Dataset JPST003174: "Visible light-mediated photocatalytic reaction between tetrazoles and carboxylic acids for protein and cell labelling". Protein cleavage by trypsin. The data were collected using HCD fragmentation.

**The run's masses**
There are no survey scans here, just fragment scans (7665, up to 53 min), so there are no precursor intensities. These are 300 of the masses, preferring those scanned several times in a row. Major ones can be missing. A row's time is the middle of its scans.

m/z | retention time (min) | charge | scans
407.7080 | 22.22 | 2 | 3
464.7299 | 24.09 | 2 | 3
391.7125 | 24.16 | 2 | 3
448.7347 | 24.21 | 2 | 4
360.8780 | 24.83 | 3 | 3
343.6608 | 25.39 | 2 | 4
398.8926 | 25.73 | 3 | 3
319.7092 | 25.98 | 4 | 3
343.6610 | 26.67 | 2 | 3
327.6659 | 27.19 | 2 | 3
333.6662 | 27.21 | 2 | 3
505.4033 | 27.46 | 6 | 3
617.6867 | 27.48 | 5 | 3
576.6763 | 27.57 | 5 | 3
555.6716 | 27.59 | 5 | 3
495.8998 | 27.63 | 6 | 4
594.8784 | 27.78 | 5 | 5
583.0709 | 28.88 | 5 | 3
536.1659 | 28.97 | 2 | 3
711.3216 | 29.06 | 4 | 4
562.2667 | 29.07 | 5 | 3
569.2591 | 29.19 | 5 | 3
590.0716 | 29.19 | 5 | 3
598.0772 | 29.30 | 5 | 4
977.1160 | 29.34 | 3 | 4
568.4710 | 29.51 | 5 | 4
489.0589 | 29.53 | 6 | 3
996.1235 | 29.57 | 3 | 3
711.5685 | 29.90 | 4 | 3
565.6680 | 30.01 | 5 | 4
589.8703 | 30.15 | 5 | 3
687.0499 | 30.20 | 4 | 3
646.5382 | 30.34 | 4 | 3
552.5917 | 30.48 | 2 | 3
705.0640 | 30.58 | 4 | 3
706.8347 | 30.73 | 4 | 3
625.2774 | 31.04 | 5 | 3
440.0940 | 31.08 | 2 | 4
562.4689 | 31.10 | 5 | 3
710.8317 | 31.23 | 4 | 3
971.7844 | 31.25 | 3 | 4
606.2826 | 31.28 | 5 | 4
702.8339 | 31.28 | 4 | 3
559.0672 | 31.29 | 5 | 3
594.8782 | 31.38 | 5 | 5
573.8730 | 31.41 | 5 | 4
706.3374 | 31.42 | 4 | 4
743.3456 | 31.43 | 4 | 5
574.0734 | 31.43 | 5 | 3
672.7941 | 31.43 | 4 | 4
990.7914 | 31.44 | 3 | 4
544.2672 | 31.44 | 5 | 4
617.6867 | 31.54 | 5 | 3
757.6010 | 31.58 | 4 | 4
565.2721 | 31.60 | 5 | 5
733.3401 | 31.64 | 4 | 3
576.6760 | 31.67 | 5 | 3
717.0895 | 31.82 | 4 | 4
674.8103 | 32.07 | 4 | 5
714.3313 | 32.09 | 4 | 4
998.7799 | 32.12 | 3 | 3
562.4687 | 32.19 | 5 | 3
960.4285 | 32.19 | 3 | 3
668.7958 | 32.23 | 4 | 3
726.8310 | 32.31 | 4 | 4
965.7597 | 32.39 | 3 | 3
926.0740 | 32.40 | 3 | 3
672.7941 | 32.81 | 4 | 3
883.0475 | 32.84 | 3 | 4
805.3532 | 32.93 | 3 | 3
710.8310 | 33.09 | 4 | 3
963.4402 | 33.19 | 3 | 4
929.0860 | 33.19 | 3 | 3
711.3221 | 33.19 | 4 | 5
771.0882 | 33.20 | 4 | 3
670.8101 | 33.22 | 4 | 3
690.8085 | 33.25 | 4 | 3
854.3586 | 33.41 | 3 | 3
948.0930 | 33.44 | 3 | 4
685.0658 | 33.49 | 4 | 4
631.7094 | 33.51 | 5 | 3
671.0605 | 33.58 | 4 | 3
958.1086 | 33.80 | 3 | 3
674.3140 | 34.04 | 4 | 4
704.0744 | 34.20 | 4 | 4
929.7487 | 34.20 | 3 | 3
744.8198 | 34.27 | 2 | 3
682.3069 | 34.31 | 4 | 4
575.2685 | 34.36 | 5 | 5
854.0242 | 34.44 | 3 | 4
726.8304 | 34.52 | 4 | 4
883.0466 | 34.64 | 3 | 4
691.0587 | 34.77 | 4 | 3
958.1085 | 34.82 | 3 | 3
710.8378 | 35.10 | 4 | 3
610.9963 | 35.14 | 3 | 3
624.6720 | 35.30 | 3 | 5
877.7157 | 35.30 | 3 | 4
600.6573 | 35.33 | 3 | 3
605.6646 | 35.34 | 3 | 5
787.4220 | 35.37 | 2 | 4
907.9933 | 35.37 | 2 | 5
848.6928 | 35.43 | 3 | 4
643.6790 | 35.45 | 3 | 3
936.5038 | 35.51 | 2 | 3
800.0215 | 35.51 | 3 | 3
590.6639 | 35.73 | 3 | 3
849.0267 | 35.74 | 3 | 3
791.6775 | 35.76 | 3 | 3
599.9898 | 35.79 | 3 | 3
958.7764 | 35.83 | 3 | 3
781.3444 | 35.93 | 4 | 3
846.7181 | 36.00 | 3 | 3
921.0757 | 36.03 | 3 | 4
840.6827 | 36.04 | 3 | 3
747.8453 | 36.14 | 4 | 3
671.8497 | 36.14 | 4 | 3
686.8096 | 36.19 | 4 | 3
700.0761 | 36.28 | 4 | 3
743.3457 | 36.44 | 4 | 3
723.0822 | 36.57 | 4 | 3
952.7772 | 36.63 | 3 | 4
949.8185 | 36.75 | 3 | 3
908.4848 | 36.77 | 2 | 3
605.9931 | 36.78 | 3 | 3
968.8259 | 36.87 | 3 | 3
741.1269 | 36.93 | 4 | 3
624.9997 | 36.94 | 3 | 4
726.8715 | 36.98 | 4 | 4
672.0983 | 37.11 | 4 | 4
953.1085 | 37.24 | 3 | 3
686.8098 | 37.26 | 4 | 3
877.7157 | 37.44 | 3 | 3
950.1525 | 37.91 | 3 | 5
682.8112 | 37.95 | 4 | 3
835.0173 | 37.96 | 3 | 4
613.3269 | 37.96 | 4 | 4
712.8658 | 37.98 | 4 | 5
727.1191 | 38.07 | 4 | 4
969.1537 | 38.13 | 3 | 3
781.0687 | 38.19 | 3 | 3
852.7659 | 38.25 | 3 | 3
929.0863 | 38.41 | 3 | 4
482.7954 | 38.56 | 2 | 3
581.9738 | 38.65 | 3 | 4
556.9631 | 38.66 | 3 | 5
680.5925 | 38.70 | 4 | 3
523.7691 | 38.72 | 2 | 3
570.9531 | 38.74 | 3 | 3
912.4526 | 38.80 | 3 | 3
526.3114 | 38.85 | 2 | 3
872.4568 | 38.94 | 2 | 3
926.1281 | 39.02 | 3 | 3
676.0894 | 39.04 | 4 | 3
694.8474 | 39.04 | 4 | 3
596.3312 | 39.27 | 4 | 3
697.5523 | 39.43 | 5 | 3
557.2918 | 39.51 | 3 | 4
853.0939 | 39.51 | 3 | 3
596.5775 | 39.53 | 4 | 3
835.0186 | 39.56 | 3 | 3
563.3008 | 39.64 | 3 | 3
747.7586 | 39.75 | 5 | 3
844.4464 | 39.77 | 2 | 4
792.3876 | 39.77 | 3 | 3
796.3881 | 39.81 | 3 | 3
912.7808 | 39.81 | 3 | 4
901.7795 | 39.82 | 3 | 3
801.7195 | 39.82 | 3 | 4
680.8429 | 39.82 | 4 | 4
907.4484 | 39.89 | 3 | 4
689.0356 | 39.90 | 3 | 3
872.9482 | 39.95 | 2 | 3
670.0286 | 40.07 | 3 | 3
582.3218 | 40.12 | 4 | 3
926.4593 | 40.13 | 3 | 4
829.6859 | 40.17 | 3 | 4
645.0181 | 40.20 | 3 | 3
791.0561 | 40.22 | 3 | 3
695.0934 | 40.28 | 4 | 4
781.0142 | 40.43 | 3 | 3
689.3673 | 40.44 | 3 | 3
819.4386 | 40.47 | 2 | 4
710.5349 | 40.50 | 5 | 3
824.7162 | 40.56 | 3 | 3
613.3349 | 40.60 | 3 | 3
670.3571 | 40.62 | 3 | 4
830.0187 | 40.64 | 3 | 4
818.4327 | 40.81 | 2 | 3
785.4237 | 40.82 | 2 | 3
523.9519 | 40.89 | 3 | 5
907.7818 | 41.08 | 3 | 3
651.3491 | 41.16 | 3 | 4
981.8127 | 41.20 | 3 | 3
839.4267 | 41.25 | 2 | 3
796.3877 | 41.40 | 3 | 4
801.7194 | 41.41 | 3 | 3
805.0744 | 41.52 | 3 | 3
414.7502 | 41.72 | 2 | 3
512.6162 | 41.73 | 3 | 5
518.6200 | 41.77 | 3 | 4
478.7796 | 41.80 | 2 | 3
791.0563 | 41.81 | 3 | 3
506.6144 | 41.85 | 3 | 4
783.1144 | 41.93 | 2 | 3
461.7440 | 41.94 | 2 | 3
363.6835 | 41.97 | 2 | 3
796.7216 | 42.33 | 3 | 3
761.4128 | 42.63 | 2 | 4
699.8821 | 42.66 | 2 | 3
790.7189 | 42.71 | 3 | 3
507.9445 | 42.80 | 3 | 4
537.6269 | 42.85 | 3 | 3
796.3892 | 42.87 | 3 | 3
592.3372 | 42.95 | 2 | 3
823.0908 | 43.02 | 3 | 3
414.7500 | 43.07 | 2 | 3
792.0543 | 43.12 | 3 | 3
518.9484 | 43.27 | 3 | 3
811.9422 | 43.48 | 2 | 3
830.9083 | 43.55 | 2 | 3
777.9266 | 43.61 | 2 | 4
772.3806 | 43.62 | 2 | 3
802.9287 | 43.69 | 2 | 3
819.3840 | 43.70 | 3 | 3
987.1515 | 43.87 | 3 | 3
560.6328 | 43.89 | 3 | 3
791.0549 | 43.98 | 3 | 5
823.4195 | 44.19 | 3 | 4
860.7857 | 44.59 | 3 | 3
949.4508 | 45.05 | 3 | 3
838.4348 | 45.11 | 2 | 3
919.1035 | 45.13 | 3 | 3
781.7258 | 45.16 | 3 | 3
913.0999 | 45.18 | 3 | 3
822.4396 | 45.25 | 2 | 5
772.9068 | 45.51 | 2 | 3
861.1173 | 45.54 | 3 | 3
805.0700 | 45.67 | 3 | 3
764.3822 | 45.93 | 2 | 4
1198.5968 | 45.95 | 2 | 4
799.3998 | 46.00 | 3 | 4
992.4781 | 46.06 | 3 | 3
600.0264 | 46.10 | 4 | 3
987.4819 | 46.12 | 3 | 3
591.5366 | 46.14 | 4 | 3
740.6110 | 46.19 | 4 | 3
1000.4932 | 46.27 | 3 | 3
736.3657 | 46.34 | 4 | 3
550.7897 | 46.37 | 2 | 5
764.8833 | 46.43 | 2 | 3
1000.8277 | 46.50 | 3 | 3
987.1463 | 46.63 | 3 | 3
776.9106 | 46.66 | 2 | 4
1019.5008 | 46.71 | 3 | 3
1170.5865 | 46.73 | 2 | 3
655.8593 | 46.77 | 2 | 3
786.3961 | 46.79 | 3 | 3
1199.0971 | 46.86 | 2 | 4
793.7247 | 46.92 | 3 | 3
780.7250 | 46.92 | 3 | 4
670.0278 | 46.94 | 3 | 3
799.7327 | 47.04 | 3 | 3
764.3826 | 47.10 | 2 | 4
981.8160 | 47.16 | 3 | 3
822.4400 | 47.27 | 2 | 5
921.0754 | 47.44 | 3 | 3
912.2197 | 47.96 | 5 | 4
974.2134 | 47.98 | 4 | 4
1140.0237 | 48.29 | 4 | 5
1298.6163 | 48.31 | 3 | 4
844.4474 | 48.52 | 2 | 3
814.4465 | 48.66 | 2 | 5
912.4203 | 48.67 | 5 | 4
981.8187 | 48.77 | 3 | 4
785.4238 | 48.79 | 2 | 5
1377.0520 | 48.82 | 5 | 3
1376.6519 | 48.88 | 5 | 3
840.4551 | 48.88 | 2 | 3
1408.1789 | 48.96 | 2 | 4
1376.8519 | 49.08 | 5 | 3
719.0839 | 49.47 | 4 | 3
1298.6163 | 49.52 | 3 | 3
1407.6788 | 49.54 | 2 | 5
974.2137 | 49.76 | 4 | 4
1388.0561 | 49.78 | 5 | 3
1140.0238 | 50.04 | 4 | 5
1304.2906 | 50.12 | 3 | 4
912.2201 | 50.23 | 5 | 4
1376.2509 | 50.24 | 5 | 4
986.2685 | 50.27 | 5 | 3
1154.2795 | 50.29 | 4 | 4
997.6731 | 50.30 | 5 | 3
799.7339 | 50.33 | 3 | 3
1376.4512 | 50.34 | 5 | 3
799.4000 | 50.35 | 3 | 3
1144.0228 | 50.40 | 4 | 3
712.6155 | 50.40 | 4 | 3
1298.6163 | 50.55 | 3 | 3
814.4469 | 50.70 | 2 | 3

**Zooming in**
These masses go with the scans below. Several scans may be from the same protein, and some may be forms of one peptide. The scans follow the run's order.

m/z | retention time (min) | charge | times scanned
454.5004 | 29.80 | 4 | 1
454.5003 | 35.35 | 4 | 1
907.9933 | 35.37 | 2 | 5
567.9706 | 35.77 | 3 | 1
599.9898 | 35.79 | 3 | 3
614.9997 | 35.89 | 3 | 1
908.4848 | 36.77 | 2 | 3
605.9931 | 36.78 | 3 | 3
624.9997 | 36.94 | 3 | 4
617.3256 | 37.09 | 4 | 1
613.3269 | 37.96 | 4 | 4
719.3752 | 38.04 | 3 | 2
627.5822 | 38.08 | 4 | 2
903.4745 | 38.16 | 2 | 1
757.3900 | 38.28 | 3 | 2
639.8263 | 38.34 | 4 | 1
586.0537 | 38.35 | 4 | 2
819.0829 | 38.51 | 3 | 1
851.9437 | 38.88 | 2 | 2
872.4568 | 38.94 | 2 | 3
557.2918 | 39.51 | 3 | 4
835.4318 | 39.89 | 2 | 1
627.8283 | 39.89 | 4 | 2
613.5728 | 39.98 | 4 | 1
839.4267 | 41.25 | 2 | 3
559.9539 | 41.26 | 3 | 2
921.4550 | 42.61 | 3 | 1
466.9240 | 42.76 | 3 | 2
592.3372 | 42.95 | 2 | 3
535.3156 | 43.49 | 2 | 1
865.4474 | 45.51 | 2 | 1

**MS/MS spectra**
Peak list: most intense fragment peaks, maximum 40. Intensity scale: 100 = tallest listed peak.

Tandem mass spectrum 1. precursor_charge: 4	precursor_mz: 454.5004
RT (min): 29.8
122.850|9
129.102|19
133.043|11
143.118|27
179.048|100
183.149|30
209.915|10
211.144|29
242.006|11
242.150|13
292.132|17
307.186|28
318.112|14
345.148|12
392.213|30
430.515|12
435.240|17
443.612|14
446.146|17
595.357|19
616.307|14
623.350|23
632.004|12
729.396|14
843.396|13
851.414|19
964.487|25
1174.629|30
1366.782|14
Peak assignments: y1-H2O at 129.102; immonium C(cam) at 133.043; b2 at 242.150; y10³⁺ at 392.213; y3 at 435.240; b6-H2O at 623.350; y7 at 851.414; y8 at 964.487; y10 at 1174.629
Proposed peptides:
1. LQQASLPLLSNTNC(+57.02)KK: 0.90
Source protein: Chymotrypsinogen A (P00766, Bos taurus)

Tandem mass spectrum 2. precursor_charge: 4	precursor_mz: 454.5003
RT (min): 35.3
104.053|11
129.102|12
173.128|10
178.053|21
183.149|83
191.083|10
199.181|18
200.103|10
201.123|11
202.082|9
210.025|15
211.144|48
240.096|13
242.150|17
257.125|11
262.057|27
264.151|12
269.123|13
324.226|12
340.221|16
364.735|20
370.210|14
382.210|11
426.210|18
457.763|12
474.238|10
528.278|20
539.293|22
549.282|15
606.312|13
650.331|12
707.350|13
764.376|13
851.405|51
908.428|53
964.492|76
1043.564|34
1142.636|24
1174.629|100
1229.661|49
Same precursor as scan 1, but 6 min later. Shared peaks include scan 1's b2, y7, y8 and y10.
Peak assignments: y1-H2O at 129.102; b2 at 242.150; b3 at 370.210; y7²⁺ at 426.210; y8-NH3²⁺ at 474.238; b5 at 528.278; y9²⁺ at 539.293; y4 at 549.282; y5 at 650.331; y6 at 764.376; y7 at 851.405; y8 at 964.492; y10 at 1174.629
Proposed peptides:
1. LQQASLPLLSNTNC(+57.02)KK: 0.99
Source protein: Chymotrypsinogen A (P00766, Bos taurus)

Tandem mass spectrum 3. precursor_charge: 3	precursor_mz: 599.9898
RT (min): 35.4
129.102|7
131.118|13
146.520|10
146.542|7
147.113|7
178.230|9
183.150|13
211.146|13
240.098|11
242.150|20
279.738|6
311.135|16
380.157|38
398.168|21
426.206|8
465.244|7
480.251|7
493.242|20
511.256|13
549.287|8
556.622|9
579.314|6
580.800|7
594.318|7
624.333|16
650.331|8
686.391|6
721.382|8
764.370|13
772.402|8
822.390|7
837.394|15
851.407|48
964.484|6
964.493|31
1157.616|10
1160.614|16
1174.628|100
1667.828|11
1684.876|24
Relative to scan 2, the neutral mass is about 17.02 Da lighter. Recurring here: that scan's b2, y4, y5, y6, y7, y7²⁺, y8 and y10. Shifted by that mass: that scan's b5 to 511.256.
Peak assignments: y1-H2O at 129.102; y1 at 147.113; int LP-CO at 183.150; int LP at 211.146; int QQ(-17.03) at 240.098; b2 at 242.150; int QQ(-17.03)A at 311.135; int QQ(-17.03)AS at 398.168; y7²⁺ at 426.206; b5-H2O at 493.242; b5 at 511.256; y4 at 549.287; y10-NH3²⁺ at 579.314; prec-NH3³⁺ at 594.318; b6 at 624.333; y5 at 650.331; b7 at 721.382; y6 at 764.370; y7 at 851.407; y8 at 964.484; y10-NH3 at 1157.616; y10 at 1174.628; y15-NH3 at 1667.828; y15 at 1684.876
Proposed peptides:
1. LQQ(-17.03)ASLPLLSNTNC(+57.02)KK: 0.70
Source protein: Chymotrypsinogen A (P00766, Bos taurus), if the peptide is right

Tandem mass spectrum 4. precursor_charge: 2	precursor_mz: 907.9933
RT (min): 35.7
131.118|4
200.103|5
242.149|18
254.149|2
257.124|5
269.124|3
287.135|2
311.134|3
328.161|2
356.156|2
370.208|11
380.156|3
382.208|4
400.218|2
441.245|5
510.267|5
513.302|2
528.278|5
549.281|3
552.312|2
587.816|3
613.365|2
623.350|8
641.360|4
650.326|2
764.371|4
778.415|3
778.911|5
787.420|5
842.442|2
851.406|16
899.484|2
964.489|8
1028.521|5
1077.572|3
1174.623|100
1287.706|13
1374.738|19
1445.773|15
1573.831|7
Same neutral mass as scan 2, in a different charge state and at about the same time. The peaks in common include scan 2's b3, b5, y4, y5, y6, y7, y8 and y10.
Peak assignments: int QA at 200.103; b2 at 242.149; int QQ at 257.124; int QAS-H2O at 269.124; int QAS at 287.135; int QQA at 328.161; b3 at 370.208; int QASL at 400.218; b4 at 441.245; b5-H2O at 510.267; b5 at 528.278; y4 at 549.281; y10²⁺ at 587.816; a6 at 613.365; b6-H2O at 623.350; b6 at 641.360; y5 at 650.326; y6 at 764.371; y14-H2O²⁺ at 778.415; y14-NH3²⁺ at 778.911; y14²⁺ at 787.420; y15-H2O²⁺ at 842.442; y7 at 851.406; prec-NH3²⁺ at 899.484; y8 at 964.489; y9 at 1077.572; y10 at 1174.623; y11 at 1287.706; y12 at 1374.738; y13 at 1445.773; y14 at 1573.831
Proposed peptides:
1. LQQASLPLLSNTNC(+57.02)KK: 0.99
Source protein: Chymotrypsinogen A (P00766, Bos taurus)

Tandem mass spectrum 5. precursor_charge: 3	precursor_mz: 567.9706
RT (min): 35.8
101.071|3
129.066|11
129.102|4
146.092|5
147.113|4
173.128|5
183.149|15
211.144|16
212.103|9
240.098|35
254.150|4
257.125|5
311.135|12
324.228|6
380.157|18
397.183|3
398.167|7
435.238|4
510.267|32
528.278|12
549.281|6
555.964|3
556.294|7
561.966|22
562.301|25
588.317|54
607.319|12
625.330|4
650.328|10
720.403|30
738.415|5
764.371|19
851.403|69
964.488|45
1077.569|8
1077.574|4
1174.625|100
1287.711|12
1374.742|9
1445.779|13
Relative to scan 4, this peptide measures about 113.08 Da lighter. The peaks in common include scan 4's y6, y7, y8, y9, y10, y11, y12 and y13. Moved by the same mass: scan 4's b3 to 257.125 (b2 here), b6 to 528.278 (b5 here).
Peak assignments: a1 at 101.071; y1-H2O at 129.102; y1 at 147.113; int LP-CO at 183.149; int LP at 211.144; b2-NH3 at 240.098; b2 at 257.125; b3-NH3 at 311.135; int LPL at 324.228; b4-H2O at 397.183; b4-NH3 at 398.167; y3 at 435.238; b5-H2O at 510.267; b5 at 528.278; y4 at 549.281; prec-H2O³⁺ at 561.966; prec-H2O³⁺ isotope at 562.301; b6-H2O at 607.319; b6 at 625.330; y5 at 650.328; b7-H2O at 720.403; b7 at 738.415; y6 at 764.371; y7 at 851.403; y8 at 964.488; y9 at 1077.574; y10 at 1174.625; y11 at 1287.711; y12 at 1374.742; y13 at 1445.779
Proposed peptides:
1. QQASLPLLSNTNC(+57.02)KK: 0.99
Source protein: Chymotrypsinogen A (P00766, Bos taurus)

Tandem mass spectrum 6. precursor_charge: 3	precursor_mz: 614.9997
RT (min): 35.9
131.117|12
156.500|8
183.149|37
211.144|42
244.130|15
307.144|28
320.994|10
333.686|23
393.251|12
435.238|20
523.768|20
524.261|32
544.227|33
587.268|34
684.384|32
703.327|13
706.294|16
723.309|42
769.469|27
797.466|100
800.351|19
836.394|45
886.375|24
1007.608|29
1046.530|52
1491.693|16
Peak assignments: int LP-CO at 183.149; int LP at 211.144; y2 at 307.144; b6-H2O²⁺ at 333.686; y9²⁺ at 523.768; b6 at 684.384; y6 at 723.309; a7 at 769.469; b7 at 797.466; y7 at 836.394; b9 at 1007.608; y9 at 1046.530
Proposed peptides:
1. RLQQASLPLLSNTNC(+57.02)K: 0.90
Source protein: Chymotrypsinogen A (P00766, Bos taurus)

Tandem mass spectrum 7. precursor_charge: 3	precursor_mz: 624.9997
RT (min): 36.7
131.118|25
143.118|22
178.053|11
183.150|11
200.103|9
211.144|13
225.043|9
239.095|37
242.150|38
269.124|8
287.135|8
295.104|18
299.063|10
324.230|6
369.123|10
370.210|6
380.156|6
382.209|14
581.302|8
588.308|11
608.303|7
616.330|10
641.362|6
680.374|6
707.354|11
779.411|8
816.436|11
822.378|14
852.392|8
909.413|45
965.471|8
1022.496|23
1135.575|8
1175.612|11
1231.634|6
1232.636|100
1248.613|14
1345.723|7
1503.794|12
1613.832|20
Against scan 1, this peptide measures about 58.00 Da heavier. The peaks in common include that scan's b2. Moved by the same mass: scan 1's y7 to 909.413, y8 to 1022.496, y10 to 1232.636.
Peak assignments: int LP-CO at 183.150; int QA at 200.103; int LP at 211.144; b2 at 242.150; int QAS-H2O at 269.124; int QAS at 287.135; int LPL at 324.230; b3 at 370.210; y10-NH3²⁺ at 608.303; b6 at 641.362; y14²⁺ at 816.436; y6 at 822.378; y7 at 909.413; y8 at 1022.496; y9 at 1135.575; y10 at 1232.636; y11 at 1345.723; y13 at 1503.794; y14-H2O at 1613.832
Proposed peptides:
1. LQQASLPLLSNTNC(+57.02)K(+58.01)K: 0.60
2. LQQASLPLLSNTNC(+57.02)KK(+58.01): 0.10
Source protein: Chymotrypsinogen A (P00766, Bos taurus), if the peptide is right

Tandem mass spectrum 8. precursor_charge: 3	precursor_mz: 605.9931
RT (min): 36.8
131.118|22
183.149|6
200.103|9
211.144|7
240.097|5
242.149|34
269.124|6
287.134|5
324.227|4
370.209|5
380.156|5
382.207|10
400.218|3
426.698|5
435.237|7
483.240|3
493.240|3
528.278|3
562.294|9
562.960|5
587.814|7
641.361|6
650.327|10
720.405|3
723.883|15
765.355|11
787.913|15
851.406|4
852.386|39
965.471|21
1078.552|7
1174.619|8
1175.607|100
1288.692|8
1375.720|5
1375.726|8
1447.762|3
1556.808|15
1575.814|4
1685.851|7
Relative to scan 1, the neutral mass is about 0.98 Da heavier. The peaks in common include that scan's b2 and y3. Moved by the same mass: scan 1's y7 to 852.386, y8 to 965.471, y10 to 1175.607.
Peak assignments: int LP-CO at 183.149; int QA at 200.103; int LP at 211.144; b2 at 242.149; int QAS-H2O at 269.124; int QAS at 287.134; int LPL at 324.227; b3 at 370.209; int QASL at 400.218; y7²⁺ at 426.698; y3 at 435.237; y8²⁺ at 483.240; b5 at 528.278; b6 at 641.361; y5 at 650.327; b7-H2O at 720.405; y13²⁺ at 723.883; y6 at 765.355; y14²⁺ at 787.913; y7 at 852.386; y8 at 965.471; y9 at 1078.552; y10 at 1175.607; y11 at 1288.692; y12 at 1375.726; y14-H2O at 1556.808; y15-NH3 at 1685.851
Proposed peptides:
1. LQQASLPLLSN(+0.98)TNC(+57.02)KK: 0.95
Source protein: Chymotrypsinogen A (P00766, Bos taurus)

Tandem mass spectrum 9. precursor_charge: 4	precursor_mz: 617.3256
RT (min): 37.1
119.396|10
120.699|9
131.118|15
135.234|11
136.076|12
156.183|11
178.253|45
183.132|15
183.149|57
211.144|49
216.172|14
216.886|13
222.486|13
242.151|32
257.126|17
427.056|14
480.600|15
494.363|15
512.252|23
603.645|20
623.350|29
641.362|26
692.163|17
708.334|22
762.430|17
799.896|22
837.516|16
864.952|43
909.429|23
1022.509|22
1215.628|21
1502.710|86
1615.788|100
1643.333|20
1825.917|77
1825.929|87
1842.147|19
Peak assignments: immonium Y at 136.076; int LP-CO at 183.149; int LP at 211.144; b2 at 242.151; int QQ at 257.126; b6-H2O at 623.350; b6 at 641.362; y11²⁺ at 708.334; y12 at 1502.710; y13 at 1615.788; y15 at 1825.929
Proposed peptides:
1. LQQASLPLLSNTNC(+57.02)KKYW(+15.99)GTK: 0.35
Source protein: Chymotrypsinogen A (P00766, Bos taurus), if the peptide is right

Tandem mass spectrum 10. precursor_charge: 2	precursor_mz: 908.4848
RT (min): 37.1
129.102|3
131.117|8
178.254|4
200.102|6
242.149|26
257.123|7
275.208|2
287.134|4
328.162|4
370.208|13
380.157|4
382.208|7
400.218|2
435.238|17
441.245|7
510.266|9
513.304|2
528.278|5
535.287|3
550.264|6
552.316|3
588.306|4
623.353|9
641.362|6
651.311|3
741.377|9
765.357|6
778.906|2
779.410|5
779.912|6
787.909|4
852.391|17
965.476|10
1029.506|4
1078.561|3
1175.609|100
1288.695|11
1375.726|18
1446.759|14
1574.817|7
The same neutral mass as scan 8, at another charge and at about the same time. A modification may sit on another residue here, which would move the fragments between the two sites. Shared peaks include scan 8's y6, y7, y8, y9, y10, y11, y12 and y14²⁺.
Peak assignments: y1-H2O at 129.102; int QA at 200.102; b2 at 242.149; int QQ at 257.123; y2 at 275.208; int QAS at 287.134; int QQA at 328.162; b3 at 370.208; int QASL at 400.218; y3 at 435.238; b4 at 441.245; b5-H2O at 510.266; b5 at 528.278; y4 at 550.264; y10²⁺ at 588.306; b6-H2O at 623.353; b6 at 641.362; y5 at 651.311; y6 at 765.357; y14-H2O²⁺ at 778.906; y14-NH3²⁺ at 779.410; y14-NH3²⁺ isotope at 779.912; y14²⁺ at 787.909; y7 at 852.391; y8 at 965.476; y9 at 1078.561; y10 at 1175.609; y11 at 1288.695; y12 at 1375.726; y13 at 1446.759; y14 at 1574.817
Proposed peptides:
1. LQQASLPLLSNTN(+0.98)C(+57.02)KK: 0.99
Source protein: Chymotrypsinogen A (P00766, Bos taurus)

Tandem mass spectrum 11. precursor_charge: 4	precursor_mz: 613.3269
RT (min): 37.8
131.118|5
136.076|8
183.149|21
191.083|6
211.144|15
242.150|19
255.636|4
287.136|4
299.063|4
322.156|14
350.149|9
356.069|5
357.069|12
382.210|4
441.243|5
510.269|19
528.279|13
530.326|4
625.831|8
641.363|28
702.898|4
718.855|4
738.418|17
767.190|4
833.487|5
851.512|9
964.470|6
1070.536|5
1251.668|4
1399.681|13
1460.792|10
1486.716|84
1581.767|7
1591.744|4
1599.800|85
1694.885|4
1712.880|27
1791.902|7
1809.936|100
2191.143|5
Compared with scan 1, this peptide measures about 635.31 Da heavier. Recurring here: scan 1's b2. Shifted by that mass: that scan's y7 to 1486.716 (y12 here), y8 to 1599.800 (y13 here), y10 to 1809.936 (y15 here).
Peak assignments: immonium Y at 136.076; int LP-CO at 183.149; int LP at 211.144; b2 at 242.150; int QAS at 287.136; int YW-CO at 322.156; int YW at 350.149; b4 at 441.243; b5-H2O at 510.269; b5 at 528.279; b6 at 641.363; b7 at 738.418; b8-H2O at 833.487; y11 at 1399.681; y12 at 1486.716; y13 at 1599.800; y14-H2O at 1694.885; y14 at 1712.880; y15 at 1809.936; y19-H2O at 2191.143
Proposed peptides:
1. LQQASLPLLSNTNC(+57.02)KKYWGTK: 0.90
Source protein: Chymotrypsinogen A (P00766, Bos taurus)

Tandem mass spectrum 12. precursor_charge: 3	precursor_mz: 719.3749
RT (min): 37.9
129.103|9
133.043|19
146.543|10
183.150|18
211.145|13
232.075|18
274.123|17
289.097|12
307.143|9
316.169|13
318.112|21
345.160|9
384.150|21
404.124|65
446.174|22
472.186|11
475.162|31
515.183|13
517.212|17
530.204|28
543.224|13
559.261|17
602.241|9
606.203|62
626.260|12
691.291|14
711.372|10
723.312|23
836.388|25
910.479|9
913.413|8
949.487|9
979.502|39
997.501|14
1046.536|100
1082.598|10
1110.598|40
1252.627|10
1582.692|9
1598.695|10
Against scan 6, this peptide measures about 313.13 Da heavier. Recurring here: scan 6's y2, y6, y7 and y9. Moved by the same mass: that scan's b6 to 997.501 (b9 here), b7 to 1110.598 (b10 here).
Peak assignments: y1-H2O at 129.103; immonium C(cam) at 133.043; y2 at 307.143; b6 at 711.372; y6 at 723.312; y7 at 836.388; b8 at 910.479; y8 at 949.487; y17²⁺ at 979.502; b9 at 997.501; y9 at 1046.536; a10 at 1082.598; b10 at 1110.598
Proposed peptides:
1. TPDRLQQASLPLLSNTNC(+57.02)K: 0.99
Source protein: Chymotrypsinogen A (P00766, Bos taurus)

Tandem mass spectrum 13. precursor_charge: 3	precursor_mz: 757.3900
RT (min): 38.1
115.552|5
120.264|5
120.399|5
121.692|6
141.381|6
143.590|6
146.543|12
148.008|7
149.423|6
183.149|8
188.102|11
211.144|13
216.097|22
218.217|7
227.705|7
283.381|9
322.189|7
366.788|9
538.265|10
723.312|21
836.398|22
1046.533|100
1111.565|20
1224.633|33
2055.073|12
Compared with scan 12, this peptide measures about 114.05 Da heavier. Recurring here: that scan's y6, y7 and y9. Shifted by that mass: that scan's b9 to 1111.565 (b10 here), b10 to 1224.633 (b11 here).
Peak assignments: int LP-CO at 183.149; a2 at 188.102; int LP at 211.144; b2 at 216.097; y6 at 723.312; y7 at 836.398; y9 at 1046.533; b10 at 1111.565; b11 at 1224.633; y18 at 2055.073
Proposed peptides:
1. NTPDRLQQASLPLLSNTNC(+57.02)K: 0.90
Source protein: Chymotrypsinogen A (P00766, Bos taurus)

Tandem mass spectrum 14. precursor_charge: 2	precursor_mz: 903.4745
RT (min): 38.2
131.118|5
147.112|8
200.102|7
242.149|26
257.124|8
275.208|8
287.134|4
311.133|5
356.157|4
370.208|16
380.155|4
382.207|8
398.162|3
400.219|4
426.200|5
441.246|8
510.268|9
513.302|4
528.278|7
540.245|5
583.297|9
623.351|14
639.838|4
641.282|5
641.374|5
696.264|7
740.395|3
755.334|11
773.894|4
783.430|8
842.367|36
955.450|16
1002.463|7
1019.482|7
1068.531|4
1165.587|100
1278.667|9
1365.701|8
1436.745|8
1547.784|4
Against scan 4, the neutral mass is about 9.04 Da lighter. Shared peaks include that scan's b2, b3, b4 and b5. Shifted by that mass: scan 4's y4 to 540.245, y6 to 755.334, y7 to 842.367, y8 to 955.450, y9 to 1068.531.
Peak assignments: y1 at 147.112; int QA at 200.102; b2 at 242.149; int QQ at 257.124; y2 at 275.208; int QAS at 287.134; b3 at 370.208; int QASL at 400.219; y3 at 426.200; b4 at 441.246; b5-H2O at 510.268; b5 at 528.278; y4 at 540.245; y10²⁺ at 583.297; b6-H2O at 623.351; y11²⁺ at 639.838; y6 at 755.334; y14-H2O²⁺ at 773.894; y7 at 842.367; y8 at 955.450; y9 at 1068.531; y10 at 1165.587; y11 at 1278.667; y12 at 1365.701; y13 at 1436.745; y14-NH3 at 1547.784
Proposed peptides:
1. LQQASLPLLSNTNC(+47.98)KK: 0.90
Source protein: Chymotrypsinogen A (P00766, Bos taurus)

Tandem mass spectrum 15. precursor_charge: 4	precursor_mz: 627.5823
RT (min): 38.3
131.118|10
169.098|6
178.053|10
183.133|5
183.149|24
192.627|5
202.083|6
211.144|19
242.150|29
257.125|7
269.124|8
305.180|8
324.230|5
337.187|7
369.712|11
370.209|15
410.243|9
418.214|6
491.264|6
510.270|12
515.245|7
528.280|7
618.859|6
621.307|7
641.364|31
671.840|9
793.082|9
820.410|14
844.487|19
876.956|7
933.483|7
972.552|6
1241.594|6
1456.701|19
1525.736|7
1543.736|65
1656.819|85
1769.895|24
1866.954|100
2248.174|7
Peak assignments: int LP-CO at 183.149; int SN at 202.083; int LP at 211.144; b2 at 242.150; int QQ at 257.125; y3 at 305.180; int LPL at 324.230; b3 at 370.209; y4 at 491.264; b5-H2O at 510.270; y12³⁺ at 515.245; b5 at 528.280; y9²⁺ at 621.307; b6 at 641.364; y10²⁺ at 671.840; y13-NH3²⁺ at 820.410; y14-NH3²⁺ at 876.956; y9 at 1241.594; y11 at 1456.701; y12-H2O at 1525.736; y12 at 1543.736; y13 at 1656.819; y14 at 1769.895; y15 at 1866.954; y19-H2O at 2248.174
Proposed peptides:
1. LQQASLPLLSNTNC(+57.02)K(+57.02)KYWGTK: 0.35
2. LQQASLPLLSNTNC(+57.02)KK(+57.02)YWGTK: 0.35
Source protein: Chymotrypsinogen A (P00766, Bos taurus), if the peptide is right

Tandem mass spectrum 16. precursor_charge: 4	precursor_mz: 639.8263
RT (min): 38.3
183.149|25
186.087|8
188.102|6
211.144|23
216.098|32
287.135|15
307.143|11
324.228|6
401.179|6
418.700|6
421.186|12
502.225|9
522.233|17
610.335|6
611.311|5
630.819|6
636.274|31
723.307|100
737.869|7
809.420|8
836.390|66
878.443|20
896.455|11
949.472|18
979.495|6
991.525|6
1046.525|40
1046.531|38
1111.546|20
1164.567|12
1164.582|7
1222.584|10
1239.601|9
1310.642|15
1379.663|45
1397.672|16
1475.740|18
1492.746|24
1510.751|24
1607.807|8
Against scan 13, the neutral mass is about 286.13 Da heavier. The peaks in common include that scan's y6, y7 and y9. Moved by the same mass: that scan's b2 to 502.225 (b5 here), b10 to 1397.672 (b13 here), b11 to 1510.751 (b14 here).
Peak assignments: int LP-CO at 183.149; int NA at 186.087; a2 at 188.102; int LP at 211.144; b2 at 216.098; b3 at 287.135; y2 at 307.143; int LPL at 324.228; b4 at 401.179; y7²⁺ at 418.700; y3 at 421.186; b5 at 502.225; y4 at 522.233; y5 at 636.274; y6 at 723.307; y7 at 836.390; y8 at 949.472; y9 at 1046.531; b10 at 1111.546; b11-NH3 at 1222.584; b11 at 1239.601; b12 at 1310.642; b13-H2O at 1379.663; b13 at 1397.672; b14-H2O at 1492.746; b14 at 1510.751; b15 at 1607.807
Proposed peptides:
1. TNANTPDRLQQASLPLLSNTNC(+57.02)K: 0.99
Source protein: Chymotrypsinogen A (P00766, Bos taurus)

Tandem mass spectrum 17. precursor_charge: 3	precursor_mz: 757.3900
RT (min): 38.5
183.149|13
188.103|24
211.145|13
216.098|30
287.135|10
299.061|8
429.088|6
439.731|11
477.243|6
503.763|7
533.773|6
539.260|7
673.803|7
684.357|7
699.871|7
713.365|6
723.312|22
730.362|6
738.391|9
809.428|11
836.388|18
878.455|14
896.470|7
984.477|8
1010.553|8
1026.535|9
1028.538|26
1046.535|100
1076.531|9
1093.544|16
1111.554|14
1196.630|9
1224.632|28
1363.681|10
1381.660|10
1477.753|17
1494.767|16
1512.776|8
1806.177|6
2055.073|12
The same precursor as scan 13 and at about the same time. Shared peaks include that scan's b2, b10, b11, y6, y7, y9 and y18.
Peak assignments: int LP-CO at 183.149; a2 at 188.103; int LP at 211.145; b2 at 216.098; int QAS at 287.135; b8²⁺ at 477.243; b9-H2O²⁺ at 503.763; y6 at 723.312; int PDRLQQ at 738.391; b15-NH3²⁺ at 809.428; y7 at 836.388; y9 at 1046.535; b10-H2O at 1093.544; b10 at 1111.554; b11 at 1224.632; y18 at 2055.073
Proposed peptides:
1. NTPDRLQQASLPLLSNTNC(+57.02)K: 0.90
Source protein: Chymotrypsinogen A (P00766, Bos taurus)

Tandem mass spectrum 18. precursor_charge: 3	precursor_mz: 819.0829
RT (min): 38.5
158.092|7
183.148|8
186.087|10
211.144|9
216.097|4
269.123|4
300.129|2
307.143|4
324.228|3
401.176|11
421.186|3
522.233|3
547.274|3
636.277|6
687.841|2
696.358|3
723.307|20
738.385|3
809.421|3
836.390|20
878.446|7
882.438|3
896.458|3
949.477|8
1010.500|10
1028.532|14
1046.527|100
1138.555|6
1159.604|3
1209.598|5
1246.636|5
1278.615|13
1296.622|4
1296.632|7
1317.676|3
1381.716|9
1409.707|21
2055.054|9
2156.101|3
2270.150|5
Against scan 16, this peptide measures about 101.05 Da lighter. Recurring here: that scan's y2, y3, y4, y5, y6, y7, y8 and y9. Shifted by that mass: scan 16's b3 to 186.087 (b2 here), b4 to 300.129 (b3 here), b5 to 401.176 (b4 here), b10 to 1010.500 (b9 here), b11 to 1138.555 (b10 here).
Peak assignments: a2 at 158.092; int LP-CO at 183.148; b2 at 186.087; int LP at 211.144; int NT at 216.097; b3 at 300.129; y2 at 307.143; int LPL at 324.228; b4 at 401.176; y3 at 421.186; y4 at 522.233; y5 at 636.277; b13-H2O²⁺ at 696.358; y6 at 723.307; int PDRLQQ at 738.385; y7 at 836.390; b8 at 882.438; y8 at 949.477; b9 at 1010.500; y9 at 1046.527; b10 at 1138.555; y10 at 1159.604; b11 at 1209.598; y11 at 1246.636; b12-H2O at 1278.615; b12 at 1296.632; y12 at 1317.676; a13 at 1381.716; b13 at 1409.707; y18 at 2055.054; y19 at 2156.101; y20 at 2270.150
Proposed peptides:
1. NANTPDRLQQASLPLLSNTNC(+57.02)K: 0.99
Source protein: Chymotrypsinogen A (P00766, Bos taurus)

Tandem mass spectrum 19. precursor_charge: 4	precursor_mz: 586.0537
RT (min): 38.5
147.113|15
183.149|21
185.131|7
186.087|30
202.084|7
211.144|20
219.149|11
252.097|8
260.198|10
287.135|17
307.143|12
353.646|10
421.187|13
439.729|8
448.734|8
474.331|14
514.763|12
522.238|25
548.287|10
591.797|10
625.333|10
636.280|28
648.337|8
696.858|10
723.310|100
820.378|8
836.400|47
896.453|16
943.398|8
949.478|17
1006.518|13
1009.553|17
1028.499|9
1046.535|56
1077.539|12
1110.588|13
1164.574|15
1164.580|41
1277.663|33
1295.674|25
Against scan 13, this peptide measures about 71.04 Da heavier. Shared peaks include scan 13's y6, y7 and y9. Shifted by that mass: that scan's b2 to 287.135 (b3 here), b11 to 1295.674 (b12 here).
Peak assignments: y1 at 147.113; int LP-CO at 183.149; b2 at 186.087; int SN at 202.084; int LP at 211.144; b3 at 287.135; y2 at 307.143; y6-NH3²⁺ at 353.646; y3 at 421.187; b8-H2O²⁺ at 439.729; b8²⁺ at 448.734; y9-H2O²⁺ at 514.763; y4 at 522.238; b10²⁺ at 548.287; b11²⁺ at 591.797; y5 at 636.280; b12²⁺ at 648.337; b13²⁺ at 696.858; y6 at 723.310; y7 at 836.400; b8 at 896.453; y8 at 949.478; b9-H2O at 1006.518; y9 at 1046.535; b10-H2O at 1077.539; b11-H2O at 1164.574; b12-H2O at 1277.663; b12 at 1295.674
Proposed peptides:
1. ANTPDRLQQASLPLLSNTNC(+57.02)K: 0.99
Source protein: Chymotrypsinogen A (P00766, Bos taurus)

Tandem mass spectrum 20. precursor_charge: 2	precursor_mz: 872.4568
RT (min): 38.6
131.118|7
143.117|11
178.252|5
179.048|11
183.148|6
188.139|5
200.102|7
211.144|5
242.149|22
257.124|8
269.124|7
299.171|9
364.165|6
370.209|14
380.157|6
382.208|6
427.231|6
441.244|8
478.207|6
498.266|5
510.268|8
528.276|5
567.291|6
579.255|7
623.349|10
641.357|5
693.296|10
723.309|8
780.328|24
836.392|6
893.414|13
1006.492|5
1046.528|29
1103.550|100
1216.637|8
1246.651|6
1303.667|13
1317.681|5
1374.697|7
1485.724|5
Peak assignments: none made
Proposed peptides: not identified

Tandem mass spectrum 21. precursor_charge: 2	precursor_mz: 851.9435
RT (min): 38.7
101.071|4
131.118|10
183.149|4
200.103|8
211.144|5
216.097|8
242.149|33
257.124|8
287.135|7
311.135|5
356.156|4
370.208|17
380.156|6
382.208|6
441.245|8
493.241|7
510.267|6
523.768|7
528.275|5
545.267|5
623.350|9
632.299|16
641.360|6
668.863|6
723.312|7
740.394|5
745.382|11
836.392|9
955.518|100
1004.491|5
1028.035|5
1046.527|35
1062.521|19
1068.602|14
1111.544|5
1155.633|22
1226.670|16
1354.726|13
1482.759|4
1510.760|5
Against scan 4, the neutral mass is about 112.10 Da lighter. The peaks in common include scan 4's b2, b3, b4, b5 and b6. Shifted by that mass: that scan's y10 to 1062.521 (y9 here).
Peak assignments: immonium Q at 101.071; b2 at 242.149; int QAS at 287.135; b3 at 370.208; b4 at 441.245; b5-H2O at 510.267; b5 at 528.275; b6-H2O at 623.350; b6 at 641.360; y6 at 723.312; y7 at 836.392; y9 at 1062.521
Proposed peptides:
1. LQQASLP(+15.99)LLSNTNC(+57.02)K: 0.75
Source protein: Chymotrypsinogen A (P00766, Bos taurus), if the peptide is right

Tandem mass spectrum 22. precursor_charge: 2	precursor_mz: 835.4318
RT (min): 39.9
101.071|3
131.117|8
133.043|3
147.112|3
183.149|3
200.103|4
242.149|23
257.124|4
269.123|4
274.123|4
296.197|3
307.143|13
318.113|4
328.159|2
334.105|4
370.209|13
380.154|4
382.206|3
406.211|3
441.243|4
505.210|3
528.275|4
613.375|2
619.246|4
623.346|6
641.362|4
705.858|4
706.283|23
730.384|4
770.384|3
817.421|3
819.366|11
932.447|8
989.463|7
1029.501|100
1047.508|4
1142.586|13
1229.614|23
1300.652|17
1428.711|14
Relative to scan 4, this peptide measures about 145.12 Da lighter. The peaks in common include that scan's b2, b3, b4, b5 and b6. Shifted by that mass: that scan's y5 to 505.210 (y4 here), y6 to 619.246 (y5 here), y7 to 706.283 (y6 here), y8 to 819.366 (y7 here), y9 to 932.447 (y8 here).
Peak assignments: immonium Q at 101.071; immonium C(cam) at 133.043; y1 at 147.112; int QA at 200.103; b2 at 242.149; int QQ at 257.124; y2 at 307.143; int QQA at 328.159; b3 at 370.209; b4 at 441.243; y4 at 505.210; b5 at 528.275; y5 at 619.246; b6-H2O at 623.346; b6 at 641.362; y13-H2O²⁺ at 705.858; y6 at 706.283; y14-NH3²⁺ at 770.384; y7 at 819.366; y8 at 932.447; y9 at 1029.501; y10 at 1142.586; y11 at 1229.614; y12 at 1300.652; y13 at 1428.711
Proposed peptides:
1. LQQASLPLLSNTN(-17.03)C(+57.02)K: 0.60
2. LQQASLPLLSN(-17.03)TNC(+57.02)K: 0.15
Source protein: Chymotrypsinogen A (P00766, Bos taurus), if the peptide is right

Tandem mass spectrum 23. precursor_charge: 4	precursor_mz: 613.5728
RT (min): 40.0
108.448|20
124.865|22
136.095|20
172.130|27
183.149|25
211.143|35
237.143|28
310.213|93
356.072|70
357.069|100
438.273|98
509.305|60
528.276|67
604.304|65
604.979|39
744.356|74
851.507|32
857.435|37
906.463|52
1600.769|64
Peak assignments: b5 at 528.276; y15³⁺ at 604.304; y12²⁺ at 744.356; b8 at 851.507; y14²⁺ at 857.435; y13 at 1600.769
Proposed peptides:
1. LQQASLPLLSN(+0.98)TNC(+57.02)KKYWGTK: 0.35
2. LQQASLPLLSNTN(+0.98)C(+57.02)KKYWGTK: 0.30
Source protein: Chymotrypsinogen A (P00766, Bos taurus), if the peptide is right

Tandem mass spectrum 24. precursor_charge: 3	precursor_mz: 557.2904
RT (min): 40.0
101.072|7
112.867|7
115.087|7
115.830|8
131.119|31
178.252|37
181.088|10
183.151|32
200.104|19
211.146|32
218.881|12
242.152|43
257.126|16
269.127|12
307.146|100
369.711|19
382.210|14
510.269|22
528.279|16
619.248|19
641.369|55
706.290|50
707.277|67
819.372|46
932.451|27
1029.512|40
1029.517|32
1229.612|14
Peak assignments: immonium Q at 101.072; int LP-CO at 183.151; int QA at 200.104; int LP at 211.146; b2 at 242.152; int QQ at 257.126; y2 at 307.146; b5-H2O at 510.269; b5 at 528.279; y5 at 619.248; b6 at 641.369; y6 at 706.290; y7 at 819.372; y8 at 932.451; y9 at 1029.512; y11 at 1229.612
Proposed peptides:
1. LQQASLPLLSN(-17.03)TNC(+57.02)K: 0.35
2. LQQASLPLLSNTN(-17.03)C(+57.02)K: 0.35
Source protein: Chymotrypsinogen A (P00766, Bos taurus), if the peptide is right

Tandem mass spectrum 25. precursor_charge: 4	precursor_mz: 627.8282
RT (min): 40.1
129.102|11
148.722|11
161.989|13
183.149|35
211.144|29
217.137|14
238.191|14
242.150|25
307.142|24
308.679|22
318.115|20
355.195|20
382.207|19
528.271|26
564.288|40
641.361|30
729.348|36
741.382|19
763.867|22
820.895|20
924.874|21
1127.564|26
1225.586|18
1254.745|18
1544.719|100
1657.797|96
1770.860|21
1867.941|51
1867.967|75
Peak assignments: y1-H2O at 129.102; int LP-CO at 183.149; int LP at 211.144; b2 at 242.150; b5 at 528.271; b6 at 641.361; y11²⁺ at 729.348; y12-H2O²⁺ at 763.867; y13-NH3²⁺ at 820.895; y9-NH3 at 1225.586; y12 at 1544.719; y13 at 1657.797; y14 at 1770.860; y15 at 1867.941
Proposed peptides:
1. LQQASLPLLSNTNC(+57.02)K(+58.01)KYWGTK: 0.20
2. LQQASLPLLSNTNC(+57.02)KK(+58.01)YWGTK: 0.20
Source protein: Chymotrypsinogen A (P00766, Bos taurus), if the peptide is right

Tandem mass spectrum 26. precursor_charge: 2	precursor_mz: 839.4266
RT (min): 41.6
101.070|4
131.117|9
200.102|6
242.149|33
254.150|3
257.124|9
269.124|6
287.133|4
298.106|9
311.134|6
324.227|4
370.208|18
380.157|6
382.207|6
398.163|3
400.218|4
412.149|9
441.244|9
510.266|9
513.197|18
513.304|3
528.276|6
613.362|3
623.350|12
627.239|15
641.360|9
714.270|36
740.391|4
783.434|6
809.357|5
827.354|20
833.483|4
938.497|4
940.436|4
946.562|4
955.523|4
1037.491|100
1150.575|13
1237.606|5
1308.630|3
Relative to scan 14, this peptide measures about 128.10 Da lighter. The peaks in common include that scan's b2, b3, b4 and b5. Shifted by that mass: scan 14's y3 to 298.106 (y2 here), y4 to 412.149 (y3 here), y6 to 627.239 (y5 here), y7 to 714.270 (y6 here), y8 to 827.354 (y7 here).
Peak assignments: immonium Q at 101.070; int QA at 200.102; b2 at 242.149; int QQ at 257.124; int QAS-H2O at 269.124; int QAS at 287.133; y2 at 298.106; int LPL at 324.227; b3 at 370.208; int QASL at 400.218; y3 at 412.149; b4 at 441.244; b5-H2O at 510.266; y4 at 513.197; b5 at 528.276; a6 at 613.362; b6-H2O at 623.350; y5 at 627.239; b6 at 641.360; y6 at 714.270; y7 at 827.354; b8-H2O at 833.483; y8 at 940.436; b9-H2O at 946.562; y9 at 1037.491; y10 at 1150.575; y11 at 1237.606
Proposed peptides:
1. LQQASLPLLSNTNC(+47.98)K: 0.90
Source protein: Chymotrypsinogen A (P00766, Bos taurus)

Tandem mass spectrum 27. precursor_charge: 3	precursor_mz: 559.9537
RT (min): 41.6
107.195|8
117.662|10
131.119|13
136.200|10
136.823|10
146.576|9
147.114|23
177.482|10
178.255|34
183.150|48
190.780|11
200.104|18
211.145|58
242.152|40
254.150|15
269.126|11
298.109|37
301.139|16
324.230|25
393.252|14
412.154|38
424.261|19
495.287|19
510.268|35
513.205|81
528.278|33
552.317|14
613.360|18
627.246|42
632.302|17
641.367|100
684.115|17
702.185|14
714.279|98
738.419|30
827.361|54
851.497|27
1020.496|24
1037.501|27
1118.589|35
Same neutral mass as scan 26, at another charge and at about the same time. The peaks in common include scan 26's b6, y2, y3, y4, y5, y6, y7 and y9.
Peak assignments: y1 at 147.114; int LP-CO at 183.150; int QA at 200.104; int LP at 211.145; b2 at 242.152; y2 at 298.109; int LPL at 324.230; y3 at 412.154; b5-H2O at 510.268; y4 at 513.205; b5 at 528.278; y5 at 627.246; b6 at 641.367; y6 at 714.279; b7 at 738.419; y7 at 827.361; y9 at 1037.501
Proposed peptides:
1. LQQASLPLLSNTNC(+47.98)K: 0.90
Source protein: Chymotrypsinogen A (P00766, Bos taurus)

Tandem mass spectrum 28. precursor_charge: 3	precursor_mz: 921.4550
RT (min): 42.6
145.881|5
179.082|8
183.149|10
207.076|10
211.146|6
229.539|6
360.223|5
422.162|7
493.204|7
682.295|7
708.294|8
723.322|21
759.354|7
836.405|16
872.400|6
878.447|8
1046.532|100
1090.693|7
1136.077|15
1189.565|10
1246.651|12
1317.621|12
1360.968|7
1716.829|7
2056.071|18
Peak assignments: a1 at 179.082; int LP-CO at 183.149; b1 at 207.076; int LP at 211.146; b3 at 422.162; b4 at 493.204; b6 at 708.294; y6 at 723.322; y7 at 836.405; y9 at 1046.532; b10 at 1189.565; y11 at 1246.651; b11 at 1317.621; b15 at 1716.829
Proposed peptides:
1. (+43.01)-YTNANTPDRLQQASLPLLSNTNC(+57.02)K: 0.40
Source protein: Chymotrypsinogen A (P00766, Bos taurus), if the peptide is right

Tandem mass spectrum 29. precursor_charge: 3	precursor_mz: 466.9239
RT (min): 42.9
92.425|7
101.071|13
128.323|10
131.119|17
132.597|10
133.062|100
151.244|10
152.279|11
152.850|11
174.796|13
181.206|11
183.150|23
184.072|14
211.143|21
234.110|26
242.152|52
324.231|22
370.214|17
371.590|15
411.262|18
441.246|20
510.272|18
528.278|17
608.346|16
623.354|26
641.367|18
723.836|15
Against scan 4, the neutral mass is about 416.22 Da lighter. Shared peaks include scan 4's b2, b3, b4, b5 and b6. Moved by the same mass: that scan's y4 to 133.062 (y1 here), y5 to 234.110 (y2 here).
Peak assignments: immonium Q at 101.071; y1 at 133.062; int LP-CO at 183.150; int LP at 211.143; y2 at 234.110; b2 at 242.152; int LPL at 324.231; b3 at 370.214; int SLPL at 411.262; b4 at 441.246; b5-H2O at 510.272; b5 at 528.278; b6-H2O at 623.354; b6 at 641.367
Proposed peptides:
1. LQQASLPLLSNTN: 0.99
Source protein: Chymotrypsinogen A (P00766, Bos taurus)

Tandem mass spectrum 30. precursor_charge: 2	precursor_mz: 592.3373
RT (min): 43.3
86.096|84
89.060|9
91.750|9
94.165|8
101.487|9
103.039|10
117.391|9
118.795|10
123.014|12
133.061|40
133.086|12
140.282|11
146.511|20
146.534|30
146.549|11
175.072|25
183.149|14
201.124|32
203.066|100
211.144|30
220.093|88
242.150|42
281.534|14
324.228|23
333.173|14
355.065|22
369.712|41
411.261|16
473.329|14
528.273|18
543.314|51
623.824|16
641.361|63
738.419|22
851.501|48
Relative to scan 29, the neutral mass is about 215.09 Da lighter. Shared peaks include scan 29's b2, b5, b6 and y1.
Peak assignments: immonium L/I at 86.096; y1 at 133.061; int LP-CO at 183.149; int SL at 201.124; y2-NH3 at 203.066; int LP at 211.144; y2 at 220.093; b2 at 242.150; int LPL at 324.228; y3 at 333.173; int SLPL at 411.261; b5 at 528.273; y5 at 543.314; b6 at 641.361; b7 at 738.419; b8 at 851.501
Proposed peptides:
1. LQQASLPLLSN: 0.99
Source protein: Chymotrypsinogen A (P00766, Bos taurus)

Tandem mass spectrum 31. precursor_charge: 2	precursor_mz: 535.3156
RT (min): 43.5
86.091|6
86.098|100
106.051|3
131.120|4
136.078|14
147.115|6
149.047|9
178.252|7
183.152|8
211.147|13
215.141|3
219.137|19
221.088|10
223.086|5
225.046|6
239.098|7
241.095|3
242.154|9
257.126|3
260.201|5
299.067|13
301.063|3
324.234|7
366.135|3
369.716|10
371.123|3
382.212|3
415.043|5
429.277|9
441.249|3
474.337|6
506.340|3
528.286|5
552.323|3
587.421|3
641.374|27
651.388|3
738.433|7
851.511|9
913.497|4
Compared with scan 30, this peptide measures about 114.04 Da lighter. The peaks in common include scan 30's b2, b5, b6, b7 and b8. Moved by the same mass: scan 30's y2 to 106.051 (y1 here), y5 to 429.277 (y4 here).
Peak assignments: immonium L/I at 86.098; y1 at 106.051; int LP-CO at 183.152; int LP at 211.147; y2 at 219.137; b2 at 242.154; int QQ at 257.126; int LPL at 324.234; y4 at 429.277; b4 at 441.249; b5 at 528.286; b6 at 641.374; b7 at 738.433; b8 at 851.511
Proposed peptides:
1. LQQASLPLLS: 0.99
Source protein: Chymotrypsinogen A (P00766, Bos taurus)

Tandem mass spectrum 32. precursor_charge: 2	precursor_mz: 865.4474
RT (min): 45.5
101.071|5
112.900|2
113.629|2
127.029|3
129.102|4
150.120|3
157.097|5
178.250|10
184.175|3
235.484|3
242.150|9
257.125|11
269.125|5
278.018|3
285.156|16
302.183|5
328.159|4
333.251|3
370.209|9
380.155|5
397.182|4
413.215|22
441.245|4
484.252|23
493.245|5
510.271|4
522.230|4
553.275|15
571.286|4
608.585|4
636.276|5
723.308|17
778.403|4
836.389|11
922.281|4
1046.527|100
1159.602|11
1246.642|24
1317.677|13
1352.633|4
Compared with scan 6, this peptide measures about 113.10 Da lighter. Shared peaks include that scan's y6, y7 and y9. Moved by the same mass: that scan's b6 to 571.286 (b5 here).
Peak assignments: immonium Q at 101.071; a1 at 129.102; b1 at 157.097; int QQ at 257.125; b2 at 285.156; int QQA at 328.159; b3 at 413.215; b4 at 484.252; y4 at 522.230; b5-H2O at 553.275; b5 at 571.286; y5 at 636.276; y6 at 723.308; y14-H2O²⁺ at 778.403; y7 at 836.389; y9 at 1046.527; y10 at 1159.602; y11 at 1246.642; y12 at 1317.677
Proposed peptides:
1. (+43.01)-LQQASLPLLSNTNC(+57.02)K: 0.90
Source protein: Chymotrypsinogen A (P00766, Bos taurus)

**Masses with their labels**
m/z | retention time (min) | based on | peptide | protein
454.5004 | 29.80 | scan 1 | LQQASLPLLSNTNC(+57.02)KK | Chymotrypsinogen A (P00766)
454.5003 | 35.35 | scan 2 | LQQASLPLLSNTNC(+57.02)KK | Chymotrypsinogen A (P00766)
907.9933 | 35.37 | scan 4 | LQQASLPLLSNTNC(+57.02)KK | Chymotrypsinogen A (P00766)
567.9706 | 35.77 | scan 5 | QQASLPLLSNTNC(+57.02)KK | Chymotrypsinogen A (P00766)
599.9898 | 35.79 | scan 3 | LQQ(-17.03)ASLPLLSNTNC(+57.02)KK (uncertain) | Chymotrypsinogen A (P00766), if the peptide is right
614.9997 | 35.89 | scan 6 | RLQQASLPLLSNTNC(+57.02)K | Chymotrypsinogen A (P00766)
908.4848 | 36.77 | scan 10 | LQQASLPLLSNTN(+0.98)C(+57.02)KK | Chymotrypsinogen A (P00766)
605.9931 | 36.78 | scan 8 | LQQASLPLLSN(+0.98)TNC(+57.02)KK | Chymotrypsinogen A (P00766)
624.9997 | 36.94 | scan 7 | LQQASLPLLSNTNC(+57.02)K(+58.01)K (uncertain) | Chymotrypsinogen A (P00766), if the peptide is right
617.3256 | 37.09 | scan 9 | LQQASLPLLSNTNC(+57.02)KKYW(+15.99)GTK (only a guess) | Chymotrypsinogen A (P00766), if the peptide is right
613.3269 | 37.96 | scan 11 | LQQASLPLLSNTNC(+57.02)KKYWGTK | Chymotrypsinogen A (P00766)
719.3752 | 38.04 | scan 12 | TPDRLQQASLPLLSNTNC(+57.02)K | Chymotrypsinogen A (P00766)
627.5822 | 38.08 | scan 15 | LQQASLPLLSNTNC(+57.02)K(+57.02)KYWGTK (only a guess) | Chymotrypsinogen A (P00766), if the peptide is right
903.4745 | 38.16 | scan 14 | LQQASLPLLSNTNC(+47.98)KK | Chymotrypsinogen A (P00766)
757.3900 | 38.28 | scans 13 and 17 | NTPDRLQQASLPLLSNTNC(+57.02)K | Chymotrypsinogen A (P00766)
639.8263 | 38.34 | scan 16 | TNANTPDRLQQASLPLLSNTNC(+57.02)K | Chymotrypsinogen A (P00766)
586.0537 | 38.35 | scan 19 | ANTPDRLQQASLPLLSNTNC(+57.02)K | Chymotrypsinogen A (P00766)
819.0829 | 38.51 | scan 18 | NANTPDRLQQASLPLLSNTNC(+57.02)K | Chymotrypsinogen A (P00766)
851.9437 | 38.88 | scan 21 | LQQASLP(+15.99)LLSNTNC(+57.02)K (uncertain) | Chymotrypsinogen A (P00766), if the peptide is right
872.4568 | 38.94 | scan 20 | unassigned | -
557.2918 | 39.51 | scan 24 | LQQASLPLLSN(-17.03)TNC(+57.02)K (only a guess) | Chymotrypsinogen A (P00766), if the peptide is right
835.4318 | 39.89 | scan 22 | LQQASLPLLSNTN(-17.03)C(+57.02)K (uncertain) | Chymotrypsinogen A (P00766), if the peptide is right
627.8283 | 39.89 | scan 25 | LQQASLPLLSNTNC(+57.02)K(+58.01)KYWGTK (only a guess) | Chymotrypsinogen A (P00766), if the peptide is right
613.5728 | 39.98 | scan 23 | LQQASLPLLSN(+0.98)TNC(+57.02)KKYWGTK (only a guess) | Chymotrypsinogen A (P00766), if the peptide is right
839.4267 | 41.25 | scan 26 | LQQASLPLLSNTNC(+47.98)K | Chymotrypsinogen A (P00766)
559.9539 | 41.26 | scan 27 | LQQASLPLLSNTNC(+47.98)K | Chymotrypsinogen A (P00766)
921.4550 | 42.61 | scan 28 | (+43.01)-YTNANTPDRLQQASLPLLSNTNC(+57.02)K (only a guess) | Chymotrypsinogen A (P00766), if the peptide is right
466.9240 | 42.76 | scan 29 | LQQASLPLLSNTN | Chymotrypsinogen A (P00766)
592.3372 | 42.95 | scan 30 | LQQASLPLLSN | Chymotrypsinogen A (P00766)
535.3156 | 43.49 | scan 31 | LQQASLPLLS | Chymotrypsinogen A (P00766)
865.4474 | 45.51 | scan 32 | (+43.01)-LQQASLPLLSNTNC(+57.02)K | Chymotrypsinogen A (P00766)

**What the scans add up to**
- Scans 1, 2, 4, 5, 6, 8, 10, 11, 12, 13, 14, 16, 17, 18, 19, 26, 27, 29, 30, 31 and 32: 13 peptides of Chymotrypsinogen A (P00766, Bos taurus). These scans cover residues 147-175 of its 245 residues. Scans 3, 7, 9, 15, 21, 22, 23, 24, 25 and 28 may belong here too.